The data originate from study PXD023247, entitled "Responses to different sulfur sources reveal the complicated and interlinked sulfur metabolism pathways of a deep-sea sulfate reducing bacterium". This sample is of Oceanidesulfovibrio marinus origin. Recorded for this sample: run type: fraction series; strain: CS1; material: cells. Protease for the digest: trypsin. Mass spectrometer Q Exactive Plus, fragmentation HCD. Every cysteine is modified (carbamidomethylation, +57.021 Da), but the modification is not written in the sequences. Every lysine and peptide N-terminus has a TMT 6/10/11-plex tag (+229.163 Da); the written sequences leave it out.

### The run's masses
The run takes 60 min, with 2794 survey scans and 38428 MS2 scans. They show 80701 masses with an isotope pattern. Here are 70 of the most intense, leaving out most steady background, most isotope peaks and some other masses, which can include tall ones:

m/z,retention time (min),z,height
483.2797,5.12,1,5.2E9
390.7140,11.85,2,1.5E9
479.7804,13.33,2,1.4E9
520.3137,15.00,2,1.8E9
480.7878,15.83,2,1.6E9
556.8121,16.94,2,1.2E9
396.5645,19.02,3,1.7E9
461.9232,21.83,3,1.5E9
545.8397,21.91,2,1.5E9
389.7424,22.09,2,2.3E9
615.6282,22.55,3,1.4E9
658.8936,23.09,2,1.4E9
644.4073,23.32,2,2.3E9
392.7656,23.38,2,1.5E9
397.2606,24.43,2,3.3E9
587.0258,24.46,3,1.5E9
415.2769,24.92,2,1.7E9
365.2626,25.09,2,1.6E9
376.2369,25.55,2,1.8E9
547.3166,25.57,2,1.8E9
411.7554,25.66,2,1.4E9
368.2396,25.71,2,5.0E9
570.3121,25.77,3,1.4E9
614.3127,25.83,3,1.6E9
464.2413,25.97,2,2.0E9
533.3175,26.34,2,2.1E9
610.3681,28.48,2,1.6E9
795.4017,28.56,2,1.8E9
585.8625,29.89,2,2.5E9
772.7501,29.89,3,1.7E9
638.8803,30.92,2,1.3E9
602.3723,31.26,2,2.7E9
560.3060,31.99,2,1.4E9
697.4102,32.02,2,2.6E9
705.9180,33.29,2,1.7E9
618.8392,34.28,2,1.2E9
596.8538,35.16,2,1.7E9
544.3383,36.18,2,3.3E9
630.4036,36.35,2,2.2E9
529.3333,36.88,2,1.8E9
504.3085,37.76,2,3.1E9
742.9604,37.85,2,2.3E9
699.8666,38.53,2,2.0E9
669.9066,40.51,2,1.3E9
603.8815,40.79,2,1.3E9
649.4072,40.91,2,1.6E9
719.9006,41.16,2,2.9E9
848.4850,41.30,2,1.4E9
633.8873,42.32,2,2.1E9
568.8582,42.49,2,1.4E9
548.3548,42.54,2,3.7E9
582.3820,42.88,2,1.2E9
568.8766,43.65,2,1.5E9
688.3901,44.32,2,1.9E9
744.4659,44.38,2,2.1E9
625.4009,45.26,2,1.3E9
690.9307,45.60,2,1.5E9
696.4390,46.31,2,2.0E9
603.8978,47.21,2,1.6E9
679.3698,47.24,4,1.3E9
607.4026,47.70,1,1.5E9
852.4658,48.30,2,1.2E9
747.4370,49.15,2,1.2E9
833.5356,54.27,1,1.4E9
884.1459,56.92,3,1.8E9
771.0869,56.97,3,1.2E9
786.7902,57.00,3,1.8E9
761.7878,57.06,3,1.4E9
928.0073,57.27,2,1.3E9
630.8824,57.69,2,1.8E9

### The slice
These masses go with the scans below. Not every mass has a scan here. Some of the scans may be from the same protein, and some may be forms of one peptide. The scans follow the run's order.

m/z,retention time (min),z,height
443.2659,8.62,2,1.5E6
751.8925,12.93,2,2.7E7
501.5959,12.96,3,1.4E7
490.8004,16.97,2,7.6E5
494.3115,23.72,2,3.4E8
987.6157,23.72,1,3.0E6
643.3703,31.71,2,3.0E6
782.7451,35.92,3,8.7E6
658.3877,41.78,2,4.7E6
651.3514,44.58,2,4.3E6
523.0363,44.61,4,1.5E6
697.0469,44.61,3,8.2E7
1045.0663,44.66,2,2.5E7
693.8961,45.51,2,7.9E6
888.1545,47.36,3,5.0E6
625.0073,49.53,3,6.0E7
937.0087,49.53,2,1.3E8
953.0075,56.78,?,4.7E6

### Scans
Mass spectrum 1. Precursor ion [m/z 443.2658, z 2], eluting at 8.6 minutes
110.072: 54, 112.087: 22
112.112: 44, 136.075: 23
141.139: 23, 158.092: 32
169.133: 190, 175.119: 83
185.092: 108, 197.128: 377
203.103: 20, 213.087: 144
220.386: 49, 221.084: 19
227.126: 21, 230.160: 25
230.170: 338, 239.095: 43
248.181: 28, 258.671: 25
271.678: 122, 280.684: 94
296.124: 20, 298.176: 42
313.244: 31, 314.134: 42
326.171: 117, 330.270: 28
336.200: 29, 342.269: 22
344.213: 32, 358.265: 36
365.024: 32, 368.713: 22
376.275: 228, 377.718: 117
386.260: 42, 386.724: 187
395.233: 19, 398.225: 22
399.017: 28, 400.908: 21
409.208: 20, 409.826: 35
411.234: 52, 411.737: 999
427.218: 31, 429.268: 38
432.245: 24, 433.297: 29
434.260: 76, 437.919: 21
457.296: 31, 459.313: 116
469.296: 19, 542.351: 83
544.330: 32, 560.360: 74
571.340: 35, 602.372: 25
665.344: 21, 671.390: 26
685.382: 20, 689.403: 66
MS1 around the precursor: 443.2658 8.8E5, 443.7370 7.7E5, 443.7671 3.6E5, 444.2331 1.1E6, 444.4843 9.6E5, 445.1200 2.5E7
Candidate sequences: no peptide assigned

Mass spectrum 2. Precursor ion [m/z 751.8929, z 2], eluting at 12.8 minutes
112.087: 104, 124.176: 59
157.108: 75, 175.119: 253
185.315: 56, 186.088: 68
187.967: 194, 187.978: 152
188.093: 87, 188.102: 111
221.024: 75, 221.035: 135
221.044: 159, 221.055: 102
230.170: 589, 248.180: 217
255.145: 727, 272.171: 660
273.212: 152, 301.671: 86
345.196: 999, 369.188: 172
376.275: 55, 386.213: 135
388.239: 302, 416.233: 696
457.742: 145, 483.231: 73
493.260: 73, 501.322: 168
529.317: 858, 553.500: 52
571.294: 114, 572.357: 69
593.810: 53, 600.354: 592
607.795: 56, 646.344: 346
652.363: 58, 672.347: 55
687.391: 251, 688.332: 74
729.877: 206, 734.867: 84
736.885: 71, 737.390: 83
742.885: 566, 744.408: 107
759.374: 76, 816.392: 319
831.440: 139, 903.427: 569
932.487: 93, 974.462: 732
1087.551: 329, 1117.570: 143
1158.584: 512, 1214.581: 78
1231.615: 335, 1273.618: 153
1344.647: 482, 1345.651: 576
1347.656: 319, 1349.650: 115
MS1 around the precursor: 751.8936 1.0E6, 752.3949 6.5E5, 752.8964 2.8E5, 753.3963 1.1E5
Candidate sequences:
  DALASGSTANNPR [very high, 99%]
Source protein: Iron-containing alcohol dehydrogenase (E8L03_05130, A0ABX6NKP1)
Annotated peaks: Imm-R-17 = 112.09; y1-18 = 157.11; y1 = 175.12; internal AN = 186.09; cleaved tag = 230.17; y2-17 = 255.15; y2 = 272.17; b1 = 345.20; y3-17 = 369.19; y3 = 386.21; a2 = 388.24; b2 = 416.23; y4-17 = 483.23; a3 = 501.32; b3 = 529.32; y5 = 571.29; a4 = 572.36; b4 = 600.35; y6 = 672.35; b5 = 687.39; precursor-18^2 = 742.89; b6 = 744.41; y7 = 759.37; y8 = 816.39; b7 = 831.44; y9 = 903.43; b8 = 932.49; y10 = 974.46; y11 = 1087.55; b10 = 1117.57; y12 = 1158.58; b11-17 = 1214.58; b11 = 1231.62

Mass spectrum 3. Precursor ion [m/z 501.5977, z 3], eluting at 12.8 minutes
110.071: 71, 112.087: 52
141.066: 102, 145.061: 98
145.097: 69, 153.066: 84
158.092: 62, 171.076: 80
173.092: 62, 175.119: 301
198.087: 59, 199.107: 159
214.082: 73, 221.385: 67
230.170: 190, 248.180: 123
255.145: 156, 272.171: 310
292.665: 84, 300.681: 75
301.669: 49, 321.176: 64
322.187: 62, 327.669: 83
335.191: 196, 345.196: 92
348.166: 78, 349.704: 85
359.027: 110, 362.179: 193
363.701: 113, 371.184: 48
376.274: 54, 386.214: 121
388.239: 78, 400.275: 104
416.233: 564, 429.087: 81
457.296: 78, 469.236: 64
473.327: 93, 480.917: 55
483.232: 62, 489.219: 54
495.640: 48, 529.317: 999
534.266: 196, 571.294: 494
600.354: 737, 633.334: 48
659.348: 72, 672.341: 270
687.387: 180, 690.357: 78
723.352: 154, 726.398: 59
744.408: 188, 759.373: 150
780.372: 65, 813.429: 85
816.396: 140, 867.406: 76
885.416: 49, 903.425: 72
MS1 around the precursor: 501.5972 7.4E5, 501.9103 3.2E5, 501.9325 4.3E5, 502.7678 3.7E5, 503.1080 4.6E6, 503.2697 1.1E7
The same neutral mass as scan 2, in a different charge state and at about the same time. Recurring here: that scan's y1, y2, y3, y5, y6, y7, y8 and y9.
Candidate sequences:
  DALASGSTANNPR [very high, 99%]
Source protein: Iron-containing alcohol dehydrogenase (E8L03_05130, A0ABX6NKP1)
Annotated peaks: Imm-R-17 = 112.09; internal SG = 145.06; internal TA-28 = 145.10; y1-17 = 158.09; internal TA = 173.09; y1 = 175.12; cleaved tag = 230.17; y2-17 = 255.15; y2 = 272.17; y6-18^2 = 327.67; b1 = 345.20; y7-18^2 = 371.18; y3 = 386.21; a2 = 388.24; b2 = 416.23; y4-17 = 483.23; b3 = 529.32; y5 = 571.29; b4 = 600.35; y6 = 672.34; b5 = 687.39; b6-18 = 726.40; b6 = 744.41; y7 = 759.37; b7-18 = 813.43; y8 = 816.40; y9-18 = 885.42; y9 = 903.43

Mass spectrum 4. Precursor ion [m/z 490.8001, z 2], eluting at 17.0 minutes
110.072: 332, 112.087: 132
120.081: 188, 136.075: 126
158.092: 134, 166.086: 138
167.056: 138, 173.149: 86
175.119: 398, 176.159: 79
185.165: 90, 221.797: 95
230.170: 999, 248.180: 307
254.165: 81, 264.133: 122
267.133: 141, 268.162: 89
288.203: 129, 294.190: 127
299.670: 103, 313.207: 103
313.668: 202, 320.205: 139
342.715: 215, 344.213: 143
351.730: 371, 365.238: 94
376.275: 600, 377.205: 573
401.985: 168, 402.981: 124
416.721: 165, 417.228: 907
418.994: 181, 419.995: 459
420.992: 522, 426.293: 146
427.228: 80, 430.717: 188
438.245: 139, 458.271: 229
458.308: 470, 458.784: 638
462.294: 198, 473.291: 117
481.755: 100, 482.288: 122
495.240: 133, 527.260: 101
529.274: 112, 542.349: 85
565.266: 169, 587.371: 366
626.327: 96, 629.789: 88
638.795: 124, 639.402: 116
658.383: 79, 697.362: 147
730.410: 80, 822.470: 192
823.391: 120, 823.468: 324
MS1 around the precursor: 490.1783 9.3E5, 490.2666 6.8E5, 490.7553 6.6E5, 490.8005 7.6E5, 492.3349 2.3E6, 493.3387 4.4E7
Candidate sequences: not identified

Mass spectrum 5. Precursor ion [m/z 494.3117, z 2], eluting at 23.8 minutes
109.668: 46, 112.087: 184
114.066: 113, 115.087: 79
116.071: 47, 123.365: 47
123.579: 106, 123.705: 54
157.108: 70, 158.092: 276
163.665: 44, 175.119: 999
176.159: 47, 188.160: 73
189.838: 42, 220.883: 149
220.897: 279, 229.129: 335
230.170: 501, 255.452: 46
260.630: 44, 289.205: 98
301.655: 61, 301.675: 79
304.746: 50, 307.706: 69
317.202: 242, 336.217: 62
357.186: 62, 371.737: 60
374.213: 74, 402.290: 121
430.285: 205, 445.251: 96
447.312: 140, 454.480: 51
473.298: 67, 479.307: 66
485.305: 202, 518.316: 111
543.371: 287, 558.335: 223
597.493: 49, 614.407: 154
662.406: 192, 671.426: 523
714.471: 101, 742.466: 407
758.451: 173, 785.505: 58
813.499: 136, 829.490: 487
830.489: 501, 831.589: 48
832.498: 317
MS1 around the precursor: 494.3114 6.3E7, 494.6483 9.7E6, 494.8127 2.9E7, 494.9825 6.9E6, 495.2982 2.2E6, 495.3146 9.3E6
Candidate sequences:
  SILAGAAR [very high, 99%]
Source protein: Uncharacterized protein (E8L03_00325, A0ABX6NA38)
Annotated peaks: Imm-R-17 = 112.09; y1-18 = 157.11; y1-17 = 158.09; y1 = 175.12; y2-17 = 229.13; cleaved tag = 230.17; a1 = 289.21; b1 = 317.20; y7^2 = 336.22; y4-17 = 357.19; y4 = 374.21; a2 = 402.29; b2 = 430.29; y5 = 445.25; precursor-18^2 = 485.31; b3 = 543.37; y6 = 558.34; b4 = 614.41; b5 = 671.43; a6 = 714.47; b6 = 742.47; a7 = 785.51; b7 = 813.50

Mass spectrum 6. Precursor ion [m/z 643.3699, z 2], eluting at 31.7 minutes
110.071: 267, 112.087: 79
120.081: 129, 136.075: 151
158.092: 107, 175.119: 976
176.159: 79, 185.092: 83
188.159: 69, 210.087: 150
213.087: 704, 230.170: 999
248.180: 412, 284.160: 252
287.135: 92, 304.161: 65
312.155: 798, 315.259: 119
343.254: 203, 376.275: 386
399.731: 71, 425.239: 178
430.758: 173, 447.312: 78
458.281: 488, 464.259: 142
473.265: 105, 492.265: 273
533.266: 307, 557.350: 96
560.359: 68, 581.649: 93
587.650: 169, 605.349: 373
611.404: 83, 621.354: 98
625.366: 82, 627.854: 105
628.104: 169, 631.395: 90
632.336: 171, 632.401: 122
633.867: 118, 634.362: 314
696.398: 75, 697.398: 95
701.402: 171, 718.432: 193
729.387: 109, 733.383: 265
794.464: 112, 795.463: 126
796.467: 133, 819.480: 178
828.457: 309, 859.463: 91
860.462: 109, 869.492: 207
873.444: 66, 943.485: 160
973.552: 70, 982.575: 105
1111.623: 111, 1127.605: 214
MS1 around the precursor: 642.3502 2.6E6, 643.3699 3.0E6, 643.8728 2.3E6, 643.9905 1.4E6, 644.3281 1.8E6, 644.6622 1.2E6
Candidate sequences:
  LDLAGVSPER [high, 90%]
Source protein: Uncharacterized protein (E8L03_20420, A0ABX6NKD2)
Annotated peaks: Imm-R-17 = 112.09; y1-17 = 158.09; y1 = 175.12; cleaved tag = 230.17; internal VSP = 284.16; y2-17 = 287.14; y2 = 304.16; a1 = 315.26; b1 = 343.25; b2 = 458.28; precursor-18^2 = 634.36; y8 = 828.46; y9 = 943.49; b8 = 982.58; b9 = 1111.62

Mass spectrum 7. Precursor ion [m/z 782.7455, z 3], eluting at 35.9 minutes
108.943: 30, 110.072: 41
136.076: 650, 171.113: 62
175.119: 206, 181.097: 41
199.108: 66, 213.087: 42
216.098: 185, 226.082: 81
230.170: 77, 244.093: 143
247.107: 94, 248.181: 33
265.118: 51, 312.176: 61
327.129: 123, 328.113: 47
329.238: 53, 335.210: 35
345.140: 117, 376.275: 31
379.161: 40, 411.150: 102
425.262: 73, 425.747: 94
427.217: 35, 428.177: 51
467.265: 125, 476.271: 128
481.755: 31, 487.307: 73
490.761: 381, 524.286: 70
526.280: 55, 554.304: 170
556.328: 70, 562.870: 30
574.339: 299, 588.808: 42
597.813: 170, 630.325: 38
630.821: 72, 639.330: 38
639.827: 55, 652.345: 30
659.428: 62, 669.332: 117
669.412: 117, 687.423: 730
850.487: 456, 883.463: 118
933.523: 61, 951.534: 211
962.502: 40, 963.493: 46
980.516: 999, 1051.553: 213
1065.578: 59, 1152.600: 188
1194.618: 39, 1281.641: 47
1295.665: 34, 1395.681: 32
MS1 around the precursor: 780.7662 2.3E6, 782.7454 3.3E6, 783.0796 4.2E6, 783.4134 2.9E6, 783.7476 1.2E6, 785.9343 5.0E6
Candidate sequences:
  VSASIYTNETAPTLDELHR [very high, 99%]
Source protein: Uncharacterized protein (E8L03_05105, A0ABX6NF17)
Annotated peaks: Imm-H = 110.07; Imm-Y = 136.08; internal PT-28 = 171.11; y1 = 175.12; internal PT-18 = 181.10; internal PT = 199.11; internal TN = 216.10; internal NE-18 = 226.08; cleaved tag = 230.17; internal NE = 244.09; internal YT-18 = 247.11; internal YT = 265.12; y2 = 312.18; internal TNE-18 = 327.13; b1 = 329.24; internal TNE = 345.14; internal YTN = 379.16; y3 = 425.26; internal PTLD = 427.22; y8-18^2 = 481.76; b3 = 487.31; y8^2 = 490.76; y9^2 = 526.28; y4 = 554.30; b4-18 = 556.33; b4 = 574.34; a5 = 659.43; y5 = 669.33; b5-18 = 669.41; b5 = 687.42; b6 = 850.49; y7 = 883.46; b7-18 = 933.52; b7 = 951.53; y8-18 = 962.50; y8-17 = 963.49; y8 = 980.52; y9 = 1051.55; b8 = 1065.58; y10 = 1152.60; b9 = 1194.62; y11 = 1281.64; b10 = 1295.67; y12 = 1395.68

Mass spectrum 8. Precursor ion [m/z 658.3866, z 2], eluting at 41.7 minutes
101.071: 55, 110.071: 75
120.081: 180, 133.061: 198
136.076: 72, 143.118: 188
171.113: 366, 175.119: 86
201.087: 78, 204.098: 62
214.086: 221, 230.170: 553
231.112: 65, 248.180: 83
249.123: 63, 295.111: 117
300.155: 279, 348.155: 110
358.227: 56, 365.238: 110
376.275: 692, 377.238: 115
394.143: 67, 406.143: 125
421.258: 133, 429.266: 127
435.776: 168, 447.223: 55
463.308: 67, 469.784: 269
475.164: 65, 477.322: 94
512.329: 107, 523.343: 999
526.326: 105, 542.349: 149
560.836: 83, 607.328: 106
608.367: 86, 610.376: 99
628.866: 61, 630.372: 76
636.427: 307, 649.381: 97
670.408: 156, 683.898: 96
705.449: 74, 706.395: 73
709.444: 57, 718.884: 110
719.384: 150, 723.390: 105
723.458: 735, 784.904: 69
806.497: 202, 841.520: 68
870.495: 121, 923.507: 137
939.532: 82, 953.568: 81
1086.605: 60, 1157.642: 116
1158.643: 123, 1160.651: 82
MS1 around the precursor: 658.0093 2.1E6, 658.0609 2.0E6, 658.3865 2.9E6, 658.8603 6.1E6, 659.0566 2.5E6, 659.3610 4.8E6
Candidate sequences:
  FTEVFSK [very high, 98%]
Source protein: Uncharacterized protein (E8L03_00325, A0ABX6NA38)
Annotated peaks: Imm-F = 120.08; cleaved tag = 230.17; y1 = 376.28; b1 = 377.24; y2 = 463.31; b3 = 607.33; y3 = 610.38; precursor-18^2 = 649.38; b4 = 706.40; y4 = 709.44; y6 = 939.53

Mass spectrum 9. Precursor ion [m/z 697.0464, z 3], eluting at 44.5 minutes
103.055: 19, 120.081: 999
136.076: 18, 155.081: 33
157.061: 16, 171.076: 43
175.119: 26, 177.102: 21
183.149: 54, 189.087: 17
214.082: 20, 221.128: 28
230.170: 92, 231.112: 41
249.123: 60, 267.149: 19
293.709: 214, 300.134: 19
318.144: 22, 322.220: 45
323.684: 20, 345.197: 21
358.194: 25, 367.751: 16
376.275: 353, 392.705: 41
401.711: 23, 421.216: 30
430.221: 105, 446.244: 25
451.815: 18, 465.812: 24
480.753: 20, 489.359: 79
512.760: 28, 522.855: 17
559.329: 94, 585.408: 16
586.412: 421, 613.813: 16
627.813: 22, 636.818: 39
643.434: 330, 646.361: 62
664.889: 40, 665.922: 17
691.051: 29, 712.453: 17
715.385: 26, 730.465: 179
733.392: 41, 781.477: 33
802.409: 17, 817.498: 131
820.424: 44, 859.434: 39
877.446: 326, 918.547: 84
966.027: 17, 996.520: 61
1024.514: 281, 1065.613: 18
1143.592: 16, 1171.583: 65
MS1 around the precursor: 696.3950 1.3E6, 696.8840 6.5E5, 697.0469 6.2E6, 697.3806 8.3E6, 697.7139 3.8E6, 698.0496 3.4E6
Candidate sequences:
  DTLSSSGFFTSSGPIK [very high, 99%]
Source protein: Uncharacterized protein (E8L03_00325, A0ABX6NA38)
Annotated peaks: Imm-F = 120.08; internal GP = 155.08; internal TS-18 = 171.08; internal TS = 189.09; internal FT-28 = 221.13; cleaved tag = 230.17; internal FT-18 = 231.11; internal FT = 249.12; y3^2 = 293.71; y4^2 = 322.22; b1 = 345.20; y1 = 376.28; b2 = 446.24; y2 = 489.36; b3 = 559.33; y3 = 586.41; y4 = 643.43; b4 = 646.36; y5-18 = 712.45; b5-18 = 715.39; y5 = 730.47; b5 = 733.39; b6-18 = 802.41; y6 = 817.50; b6 = 820.42; b7-18 = 859.43; b7 = 877.45; y7 = 918.55; a8 = 996.52; b8 = 1024.51; y8 = 1065.61; a9 = 1143.59; b9 = 1171.58

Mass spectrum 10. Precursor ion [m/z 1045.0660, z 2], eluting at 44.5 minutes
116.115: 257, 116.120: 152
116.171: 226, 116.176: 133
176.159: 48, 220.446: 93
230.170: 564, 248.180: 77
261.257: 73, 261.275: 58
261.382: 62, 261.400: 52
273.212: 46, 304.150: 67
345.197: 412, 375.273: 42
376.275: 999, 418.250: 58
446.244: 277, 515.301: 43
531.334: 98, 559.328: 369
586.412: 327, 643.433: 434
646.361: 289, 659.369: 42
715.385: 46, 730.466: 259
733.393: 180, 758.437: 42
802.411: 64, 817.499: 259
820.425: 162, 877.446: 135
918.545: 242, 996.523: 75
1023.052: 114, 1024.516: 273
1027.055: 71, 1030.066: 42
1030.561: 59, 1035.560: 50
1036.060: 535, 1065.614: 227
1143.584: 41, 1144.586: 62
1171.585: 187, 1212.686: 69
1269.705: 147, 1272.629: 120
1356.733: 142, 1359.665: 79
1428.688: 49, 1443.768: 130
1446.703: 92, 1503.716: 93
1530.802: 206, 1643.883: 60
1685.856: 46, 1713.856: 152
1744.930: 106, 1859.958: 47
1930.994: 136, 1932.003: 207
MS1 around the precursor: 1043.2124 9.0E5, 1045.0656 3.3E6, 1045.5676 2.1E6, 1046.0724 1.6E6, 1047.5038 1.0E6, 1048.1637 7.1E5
The same neutral mass as scan 9, at another charge and at about the same time. Recurring here: scan 9's b9, y1, y3, y4, y5, y6, y7 and y8.
Candidate sequences:
  DTLSSSGFFTSSGPIK [very high, 99%]
Source protein: Uncharacterized protein (E8L03_00325, A0ABX6NA38)
Annotated peaks: cleaved tag = 230.17; b1 = 345.20; y1 = 376.28; a2 = 418.25; b2 = 446.24; a3 = 531.33; b3 = 559.33; y3 = 586.41; y4 = 643.43; b4 = 646.36; b5-18 = 715.39; y5 = 730.47; b5 = 733.39; b6-18 = 802.41; y6 = 817.50; b6 = 820.43; b7 = 877.45; y7 = 918.55; a8 = 996.52; b8 = 1024.52; precursor-18^2 = 1036.06; y8 = 1065.61; a9 = 1143.58; b9 = 1171.59; y9 = 1212.69; y10 = 1269.71; b10 = 1272.63; y11 = 1356.73; b11 = 1359.67; b12-18 = 1428.69; y12 = 1443.77; b12 = 1446.70; b13 = 1503.72; y13 = 1530.80; y14 = 1643.88; a15 = 1685.86; b15 = 1713.86; y15 = 1744.93

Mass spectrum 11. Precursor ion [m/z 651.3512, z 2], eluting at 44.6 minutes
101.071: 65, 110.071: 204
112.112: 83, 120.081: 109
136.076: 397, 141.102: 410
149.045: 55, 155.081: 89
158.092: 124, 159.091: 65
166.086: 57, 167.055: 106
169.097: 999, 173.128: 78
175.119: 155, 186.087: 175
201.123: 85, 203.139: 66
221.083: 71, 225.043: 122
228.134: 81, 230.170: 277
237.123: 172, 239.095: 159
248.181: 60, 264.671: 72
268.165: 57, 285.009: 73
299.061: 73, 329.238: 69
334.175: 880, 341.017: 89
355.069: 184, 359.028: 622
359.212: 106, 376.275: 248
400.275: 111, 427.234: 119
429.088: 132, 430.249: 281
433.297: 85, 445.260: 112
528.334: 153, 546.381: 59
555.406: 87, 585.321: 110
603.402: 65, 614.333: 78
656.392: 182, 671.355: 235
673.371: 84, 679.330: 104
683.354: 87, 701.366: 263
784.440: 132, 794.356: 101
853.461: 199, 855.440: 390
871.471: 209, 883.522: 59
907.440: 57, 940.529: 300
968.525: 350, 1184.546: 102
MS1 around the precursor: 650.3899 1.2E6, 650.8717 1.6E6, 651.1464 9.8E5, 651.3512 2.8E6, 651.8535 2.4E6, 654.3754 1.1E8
Candidate sequences:
  EAPSSPGLPAF [very high, 99%]
Source protein: Uncharacterized protein (E8L03_00325, A0ABX6NA38)
Annotated peaks: Imm-F = 120.08; y1 = 166.09; cleaved tag = 230.17; y2 = 237.12; internal PGL = 268.17; y3 = 334.18; b1 = 359.21; b2 = 430.25; b4 = 614.33; a5 = 673.37; b5-18 = 683.35; b5 = 701.37; b7 = 855.44; a8 = 940.53; b8 = 968.53

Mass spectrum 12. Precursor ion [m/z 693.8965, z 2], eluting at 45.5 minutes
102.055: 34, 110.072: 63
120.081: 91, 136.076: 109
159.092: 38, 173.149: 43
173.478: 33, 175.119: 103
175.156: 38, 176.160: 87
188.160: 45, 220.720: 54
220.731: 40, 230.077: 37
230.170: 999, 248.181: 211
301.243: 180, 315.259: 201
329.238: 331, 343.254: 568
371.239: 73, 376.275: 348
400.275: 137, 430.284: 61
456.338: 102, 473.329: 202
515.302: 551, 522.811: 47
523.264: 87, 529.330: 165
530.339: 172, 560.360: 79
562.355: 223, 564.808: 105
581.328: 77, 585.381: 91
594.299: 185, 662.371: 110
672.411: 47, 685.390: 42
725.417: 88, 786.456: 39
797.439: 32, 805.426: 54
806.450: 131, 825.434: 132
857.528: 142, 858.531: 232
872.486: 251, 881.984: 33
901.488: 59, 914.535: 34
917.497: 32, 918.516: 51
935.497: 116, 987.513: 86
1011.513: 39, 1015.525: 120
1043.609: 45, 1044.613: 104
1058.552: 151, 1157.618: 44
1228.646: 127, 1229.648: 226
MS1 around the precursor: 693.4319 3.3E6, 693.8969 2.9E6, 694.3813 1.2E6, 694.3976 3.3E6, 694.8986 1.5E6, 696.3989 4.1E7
Candidate sequences:
  VADFYWK [very high, 99%]
Source protein: Outer membrane protein assembly factor BamD (DQK91_06850, A0A6P1ZJD9)
Annotated peaks: Imm-F = 120.08; Imm-Y = 136.08; Imm-W = 159.09; cleaved tag = 230.17; a1 = 301.24; b1 = 329.24; y1 = 376.28; b2 = 400.28; b3 = 515.30; y2 = 562.36; b4 = 662.37; y3 = 725.42; a5 = 797.44; b5 = 825.43; y4 = 872.49; y5 = 987.51; b6 = 1011.51; y6 = 1058.55

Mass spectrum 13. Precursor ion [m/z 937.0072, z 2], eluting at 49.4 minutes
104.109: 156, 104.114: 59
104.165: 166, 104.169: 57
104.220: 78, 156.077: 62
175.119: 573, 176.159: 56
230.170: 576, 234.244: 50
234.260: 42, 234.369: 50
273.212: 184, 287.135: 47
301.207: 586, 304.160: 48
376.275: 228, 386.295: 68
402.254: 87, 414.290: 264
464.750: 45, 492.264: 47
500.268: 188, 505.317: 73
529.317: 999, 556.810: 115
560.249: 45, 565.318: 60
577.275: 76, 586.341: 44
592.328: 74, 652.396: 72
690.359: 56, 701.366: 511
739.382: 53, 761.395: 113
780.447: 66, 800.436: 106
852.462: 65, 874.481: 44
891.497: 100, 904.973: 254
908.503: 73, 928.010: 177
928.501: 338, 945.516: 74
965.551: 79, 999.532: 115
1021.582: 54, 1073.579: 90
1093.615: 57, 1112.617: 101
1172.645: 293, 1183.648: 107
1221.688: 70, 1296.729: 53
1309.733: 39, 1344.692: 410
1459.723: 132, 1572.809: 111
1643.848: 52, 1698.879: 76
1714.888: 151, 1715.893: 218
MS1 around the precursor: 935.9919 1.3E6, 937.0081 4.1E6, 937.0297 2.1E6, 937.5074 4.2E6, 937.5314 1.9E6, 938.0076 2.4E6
Candidate sequences:
  ALDGDVQALALCIER [very high, 99%]
Source protein: Uncharacterized protein (E8L03_00325, A0ABX6NA38)
Annotated peaks: y1 = 175.12; cleaved tag = 230.17; a1 = 273.21; y2-17 = 287.14; b1 = 301.21; y2 = 304.16; a2 = 386.30; b2 = 414.29; y8-17^2 = 464.75; b3 = 529.32; y4-17 = 560.25; y4 = 577.28; b4 = 586.34; y5 = 690.36; b5 = 701.37; y6 = 761.40; b6 = 800.44; y7 = 874.48; precursor-18^2 = 928.01; b7 = 928.50; y8 = 945.52; b8 = 999.53; y9 = 1073.58; b9 = 1112.62; y10 = 1172.65; b10 = 1183.65; b11 = 1296.73; y12 = 1344.69; y13 = 1459.72; y14 = 1572.81; b14 = 1698.88

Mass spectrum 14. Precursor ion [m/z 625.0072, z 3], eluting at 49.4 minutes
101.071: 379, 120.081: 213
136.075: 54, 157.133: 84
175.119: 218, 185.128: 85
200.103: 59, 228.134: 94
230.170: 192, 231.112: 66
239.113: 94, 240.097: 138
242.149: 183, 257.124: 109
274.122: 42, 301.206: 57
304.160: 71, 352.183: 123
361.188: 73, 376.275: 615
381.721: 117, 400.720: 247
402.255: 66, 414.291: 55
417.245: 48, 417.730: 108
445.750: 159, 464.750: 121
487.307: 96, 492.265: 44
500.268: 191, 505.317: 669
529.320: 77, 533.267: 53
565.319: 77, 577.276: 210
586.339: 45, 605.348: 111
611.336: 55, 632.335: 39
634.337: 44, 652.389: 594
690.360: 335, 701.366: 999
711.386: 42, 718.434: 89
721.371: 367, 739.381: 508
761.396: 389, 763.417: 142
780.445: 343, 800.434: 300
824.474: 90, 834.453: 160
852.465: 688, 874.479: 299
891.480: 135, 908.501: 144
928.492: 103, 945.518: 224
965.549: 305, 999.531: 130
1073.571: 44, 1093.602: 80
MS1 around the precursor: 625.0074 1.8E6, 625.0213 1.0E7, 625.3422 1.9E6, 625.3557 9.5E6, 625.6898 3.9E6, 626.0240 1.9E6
The same neutral mass as scan 13, in a different charge state and at about the same time. The peaks in common include that scan's y1, y2, y4, y5, y6, y7, y8 and y9.
Candidate sequences:
  ALDGDVQALALCIER [very high, 99%]
Source protein: Uncharacterized protein (E8L03_00325, A0ABX6NA38)
Annotated peaks: Imm-Q = 101.07; y1 = 175.12; cleaved tag = 230.17; b1 = 301.21; y2 = 304.16; b2 = 414.29; y3 = 417.25; y8-17^2 = 464.75; b3 = 529.32; y4 = 577.28; b4 = 586.34; y5 = 690.36; b5 = 701.37; y6 = 761.40; b6 = 800.43; y7 = 874.48; b7 = 928.49; y8 = 945.52; b8 = 999.53; y9 = 1073.57

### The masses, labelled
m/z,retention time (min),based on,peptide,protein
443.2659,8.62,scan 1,unassigned,-
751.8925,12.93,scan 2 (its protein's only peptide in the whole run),DALASGSTANNPR,Iron-containing alcohol dehydrogenase (A0ABX6NKP1) (rests on one peptide)
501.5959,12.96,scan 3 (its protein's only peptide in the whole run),DALASGSTANNPR,Iron-containing alcohol dehydrogenase (A0ABX6NKP1) (rests on one peptide)
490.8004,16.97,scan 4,unassigned,-
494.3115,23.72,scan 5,SILAGAAR,Uncharacterized protein (A0ABX6NA38)
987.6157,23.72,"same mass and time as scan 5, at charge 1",SILAGAAR,Uncharacterized protein (A0ABX6NA38)
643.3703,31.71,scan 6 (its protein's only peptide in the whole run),LDLAGVSPER,Uncharacterized protein (A0ABX6NKD2) (rests on one peptide)
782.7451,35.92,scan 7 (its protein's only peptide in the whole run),VSASIYTNETAPTLDELHR,Uncharacterized protein (A0ABX6NF17) (rests on one peptide)
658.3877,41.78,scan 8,FTEVFSK,Uncharacterized protein (A0ABX6NA38)
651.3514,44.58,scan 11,EAPSSPGLPAF,Uncharacterized protein (A0ABX6NA38)
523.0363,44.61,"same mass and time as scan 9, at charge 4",DTLSSSGFFTSSGPIK,Uncharacterized protein (A0ABX6NA38)
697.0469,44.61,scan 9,DTLSSSGFFTSSGPIK,Uncharacterized protein (A0ABX6NA38)
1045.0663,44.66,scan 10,DTLSSSGFFTSSGPIK,Uncharacterized protein (A0ABX6NA38)
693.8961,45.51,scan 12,VADFYWK,Outer membrane protein assembly factor BamD (A0A6P1ZJD9)
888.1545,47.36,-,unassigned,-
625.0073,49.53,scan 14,ALDGDVQALALCIER,Uncharacterized protein (A0ABX6NA38)
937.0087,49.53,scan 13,ALDGDVQALALCIER,Uncharacterized protein (A0ABX6NA38)
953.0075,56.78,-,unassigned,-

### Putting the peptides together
- Scans 5, 8, 9, 10, 11, 13 and 14: 5 peptides of Uncharacterized protein (E8L03_00325, A0ABX6NA38). These scans cover residues 12-18, 25-32, 291-301, 418-433 and 505-519 of its 610 residues.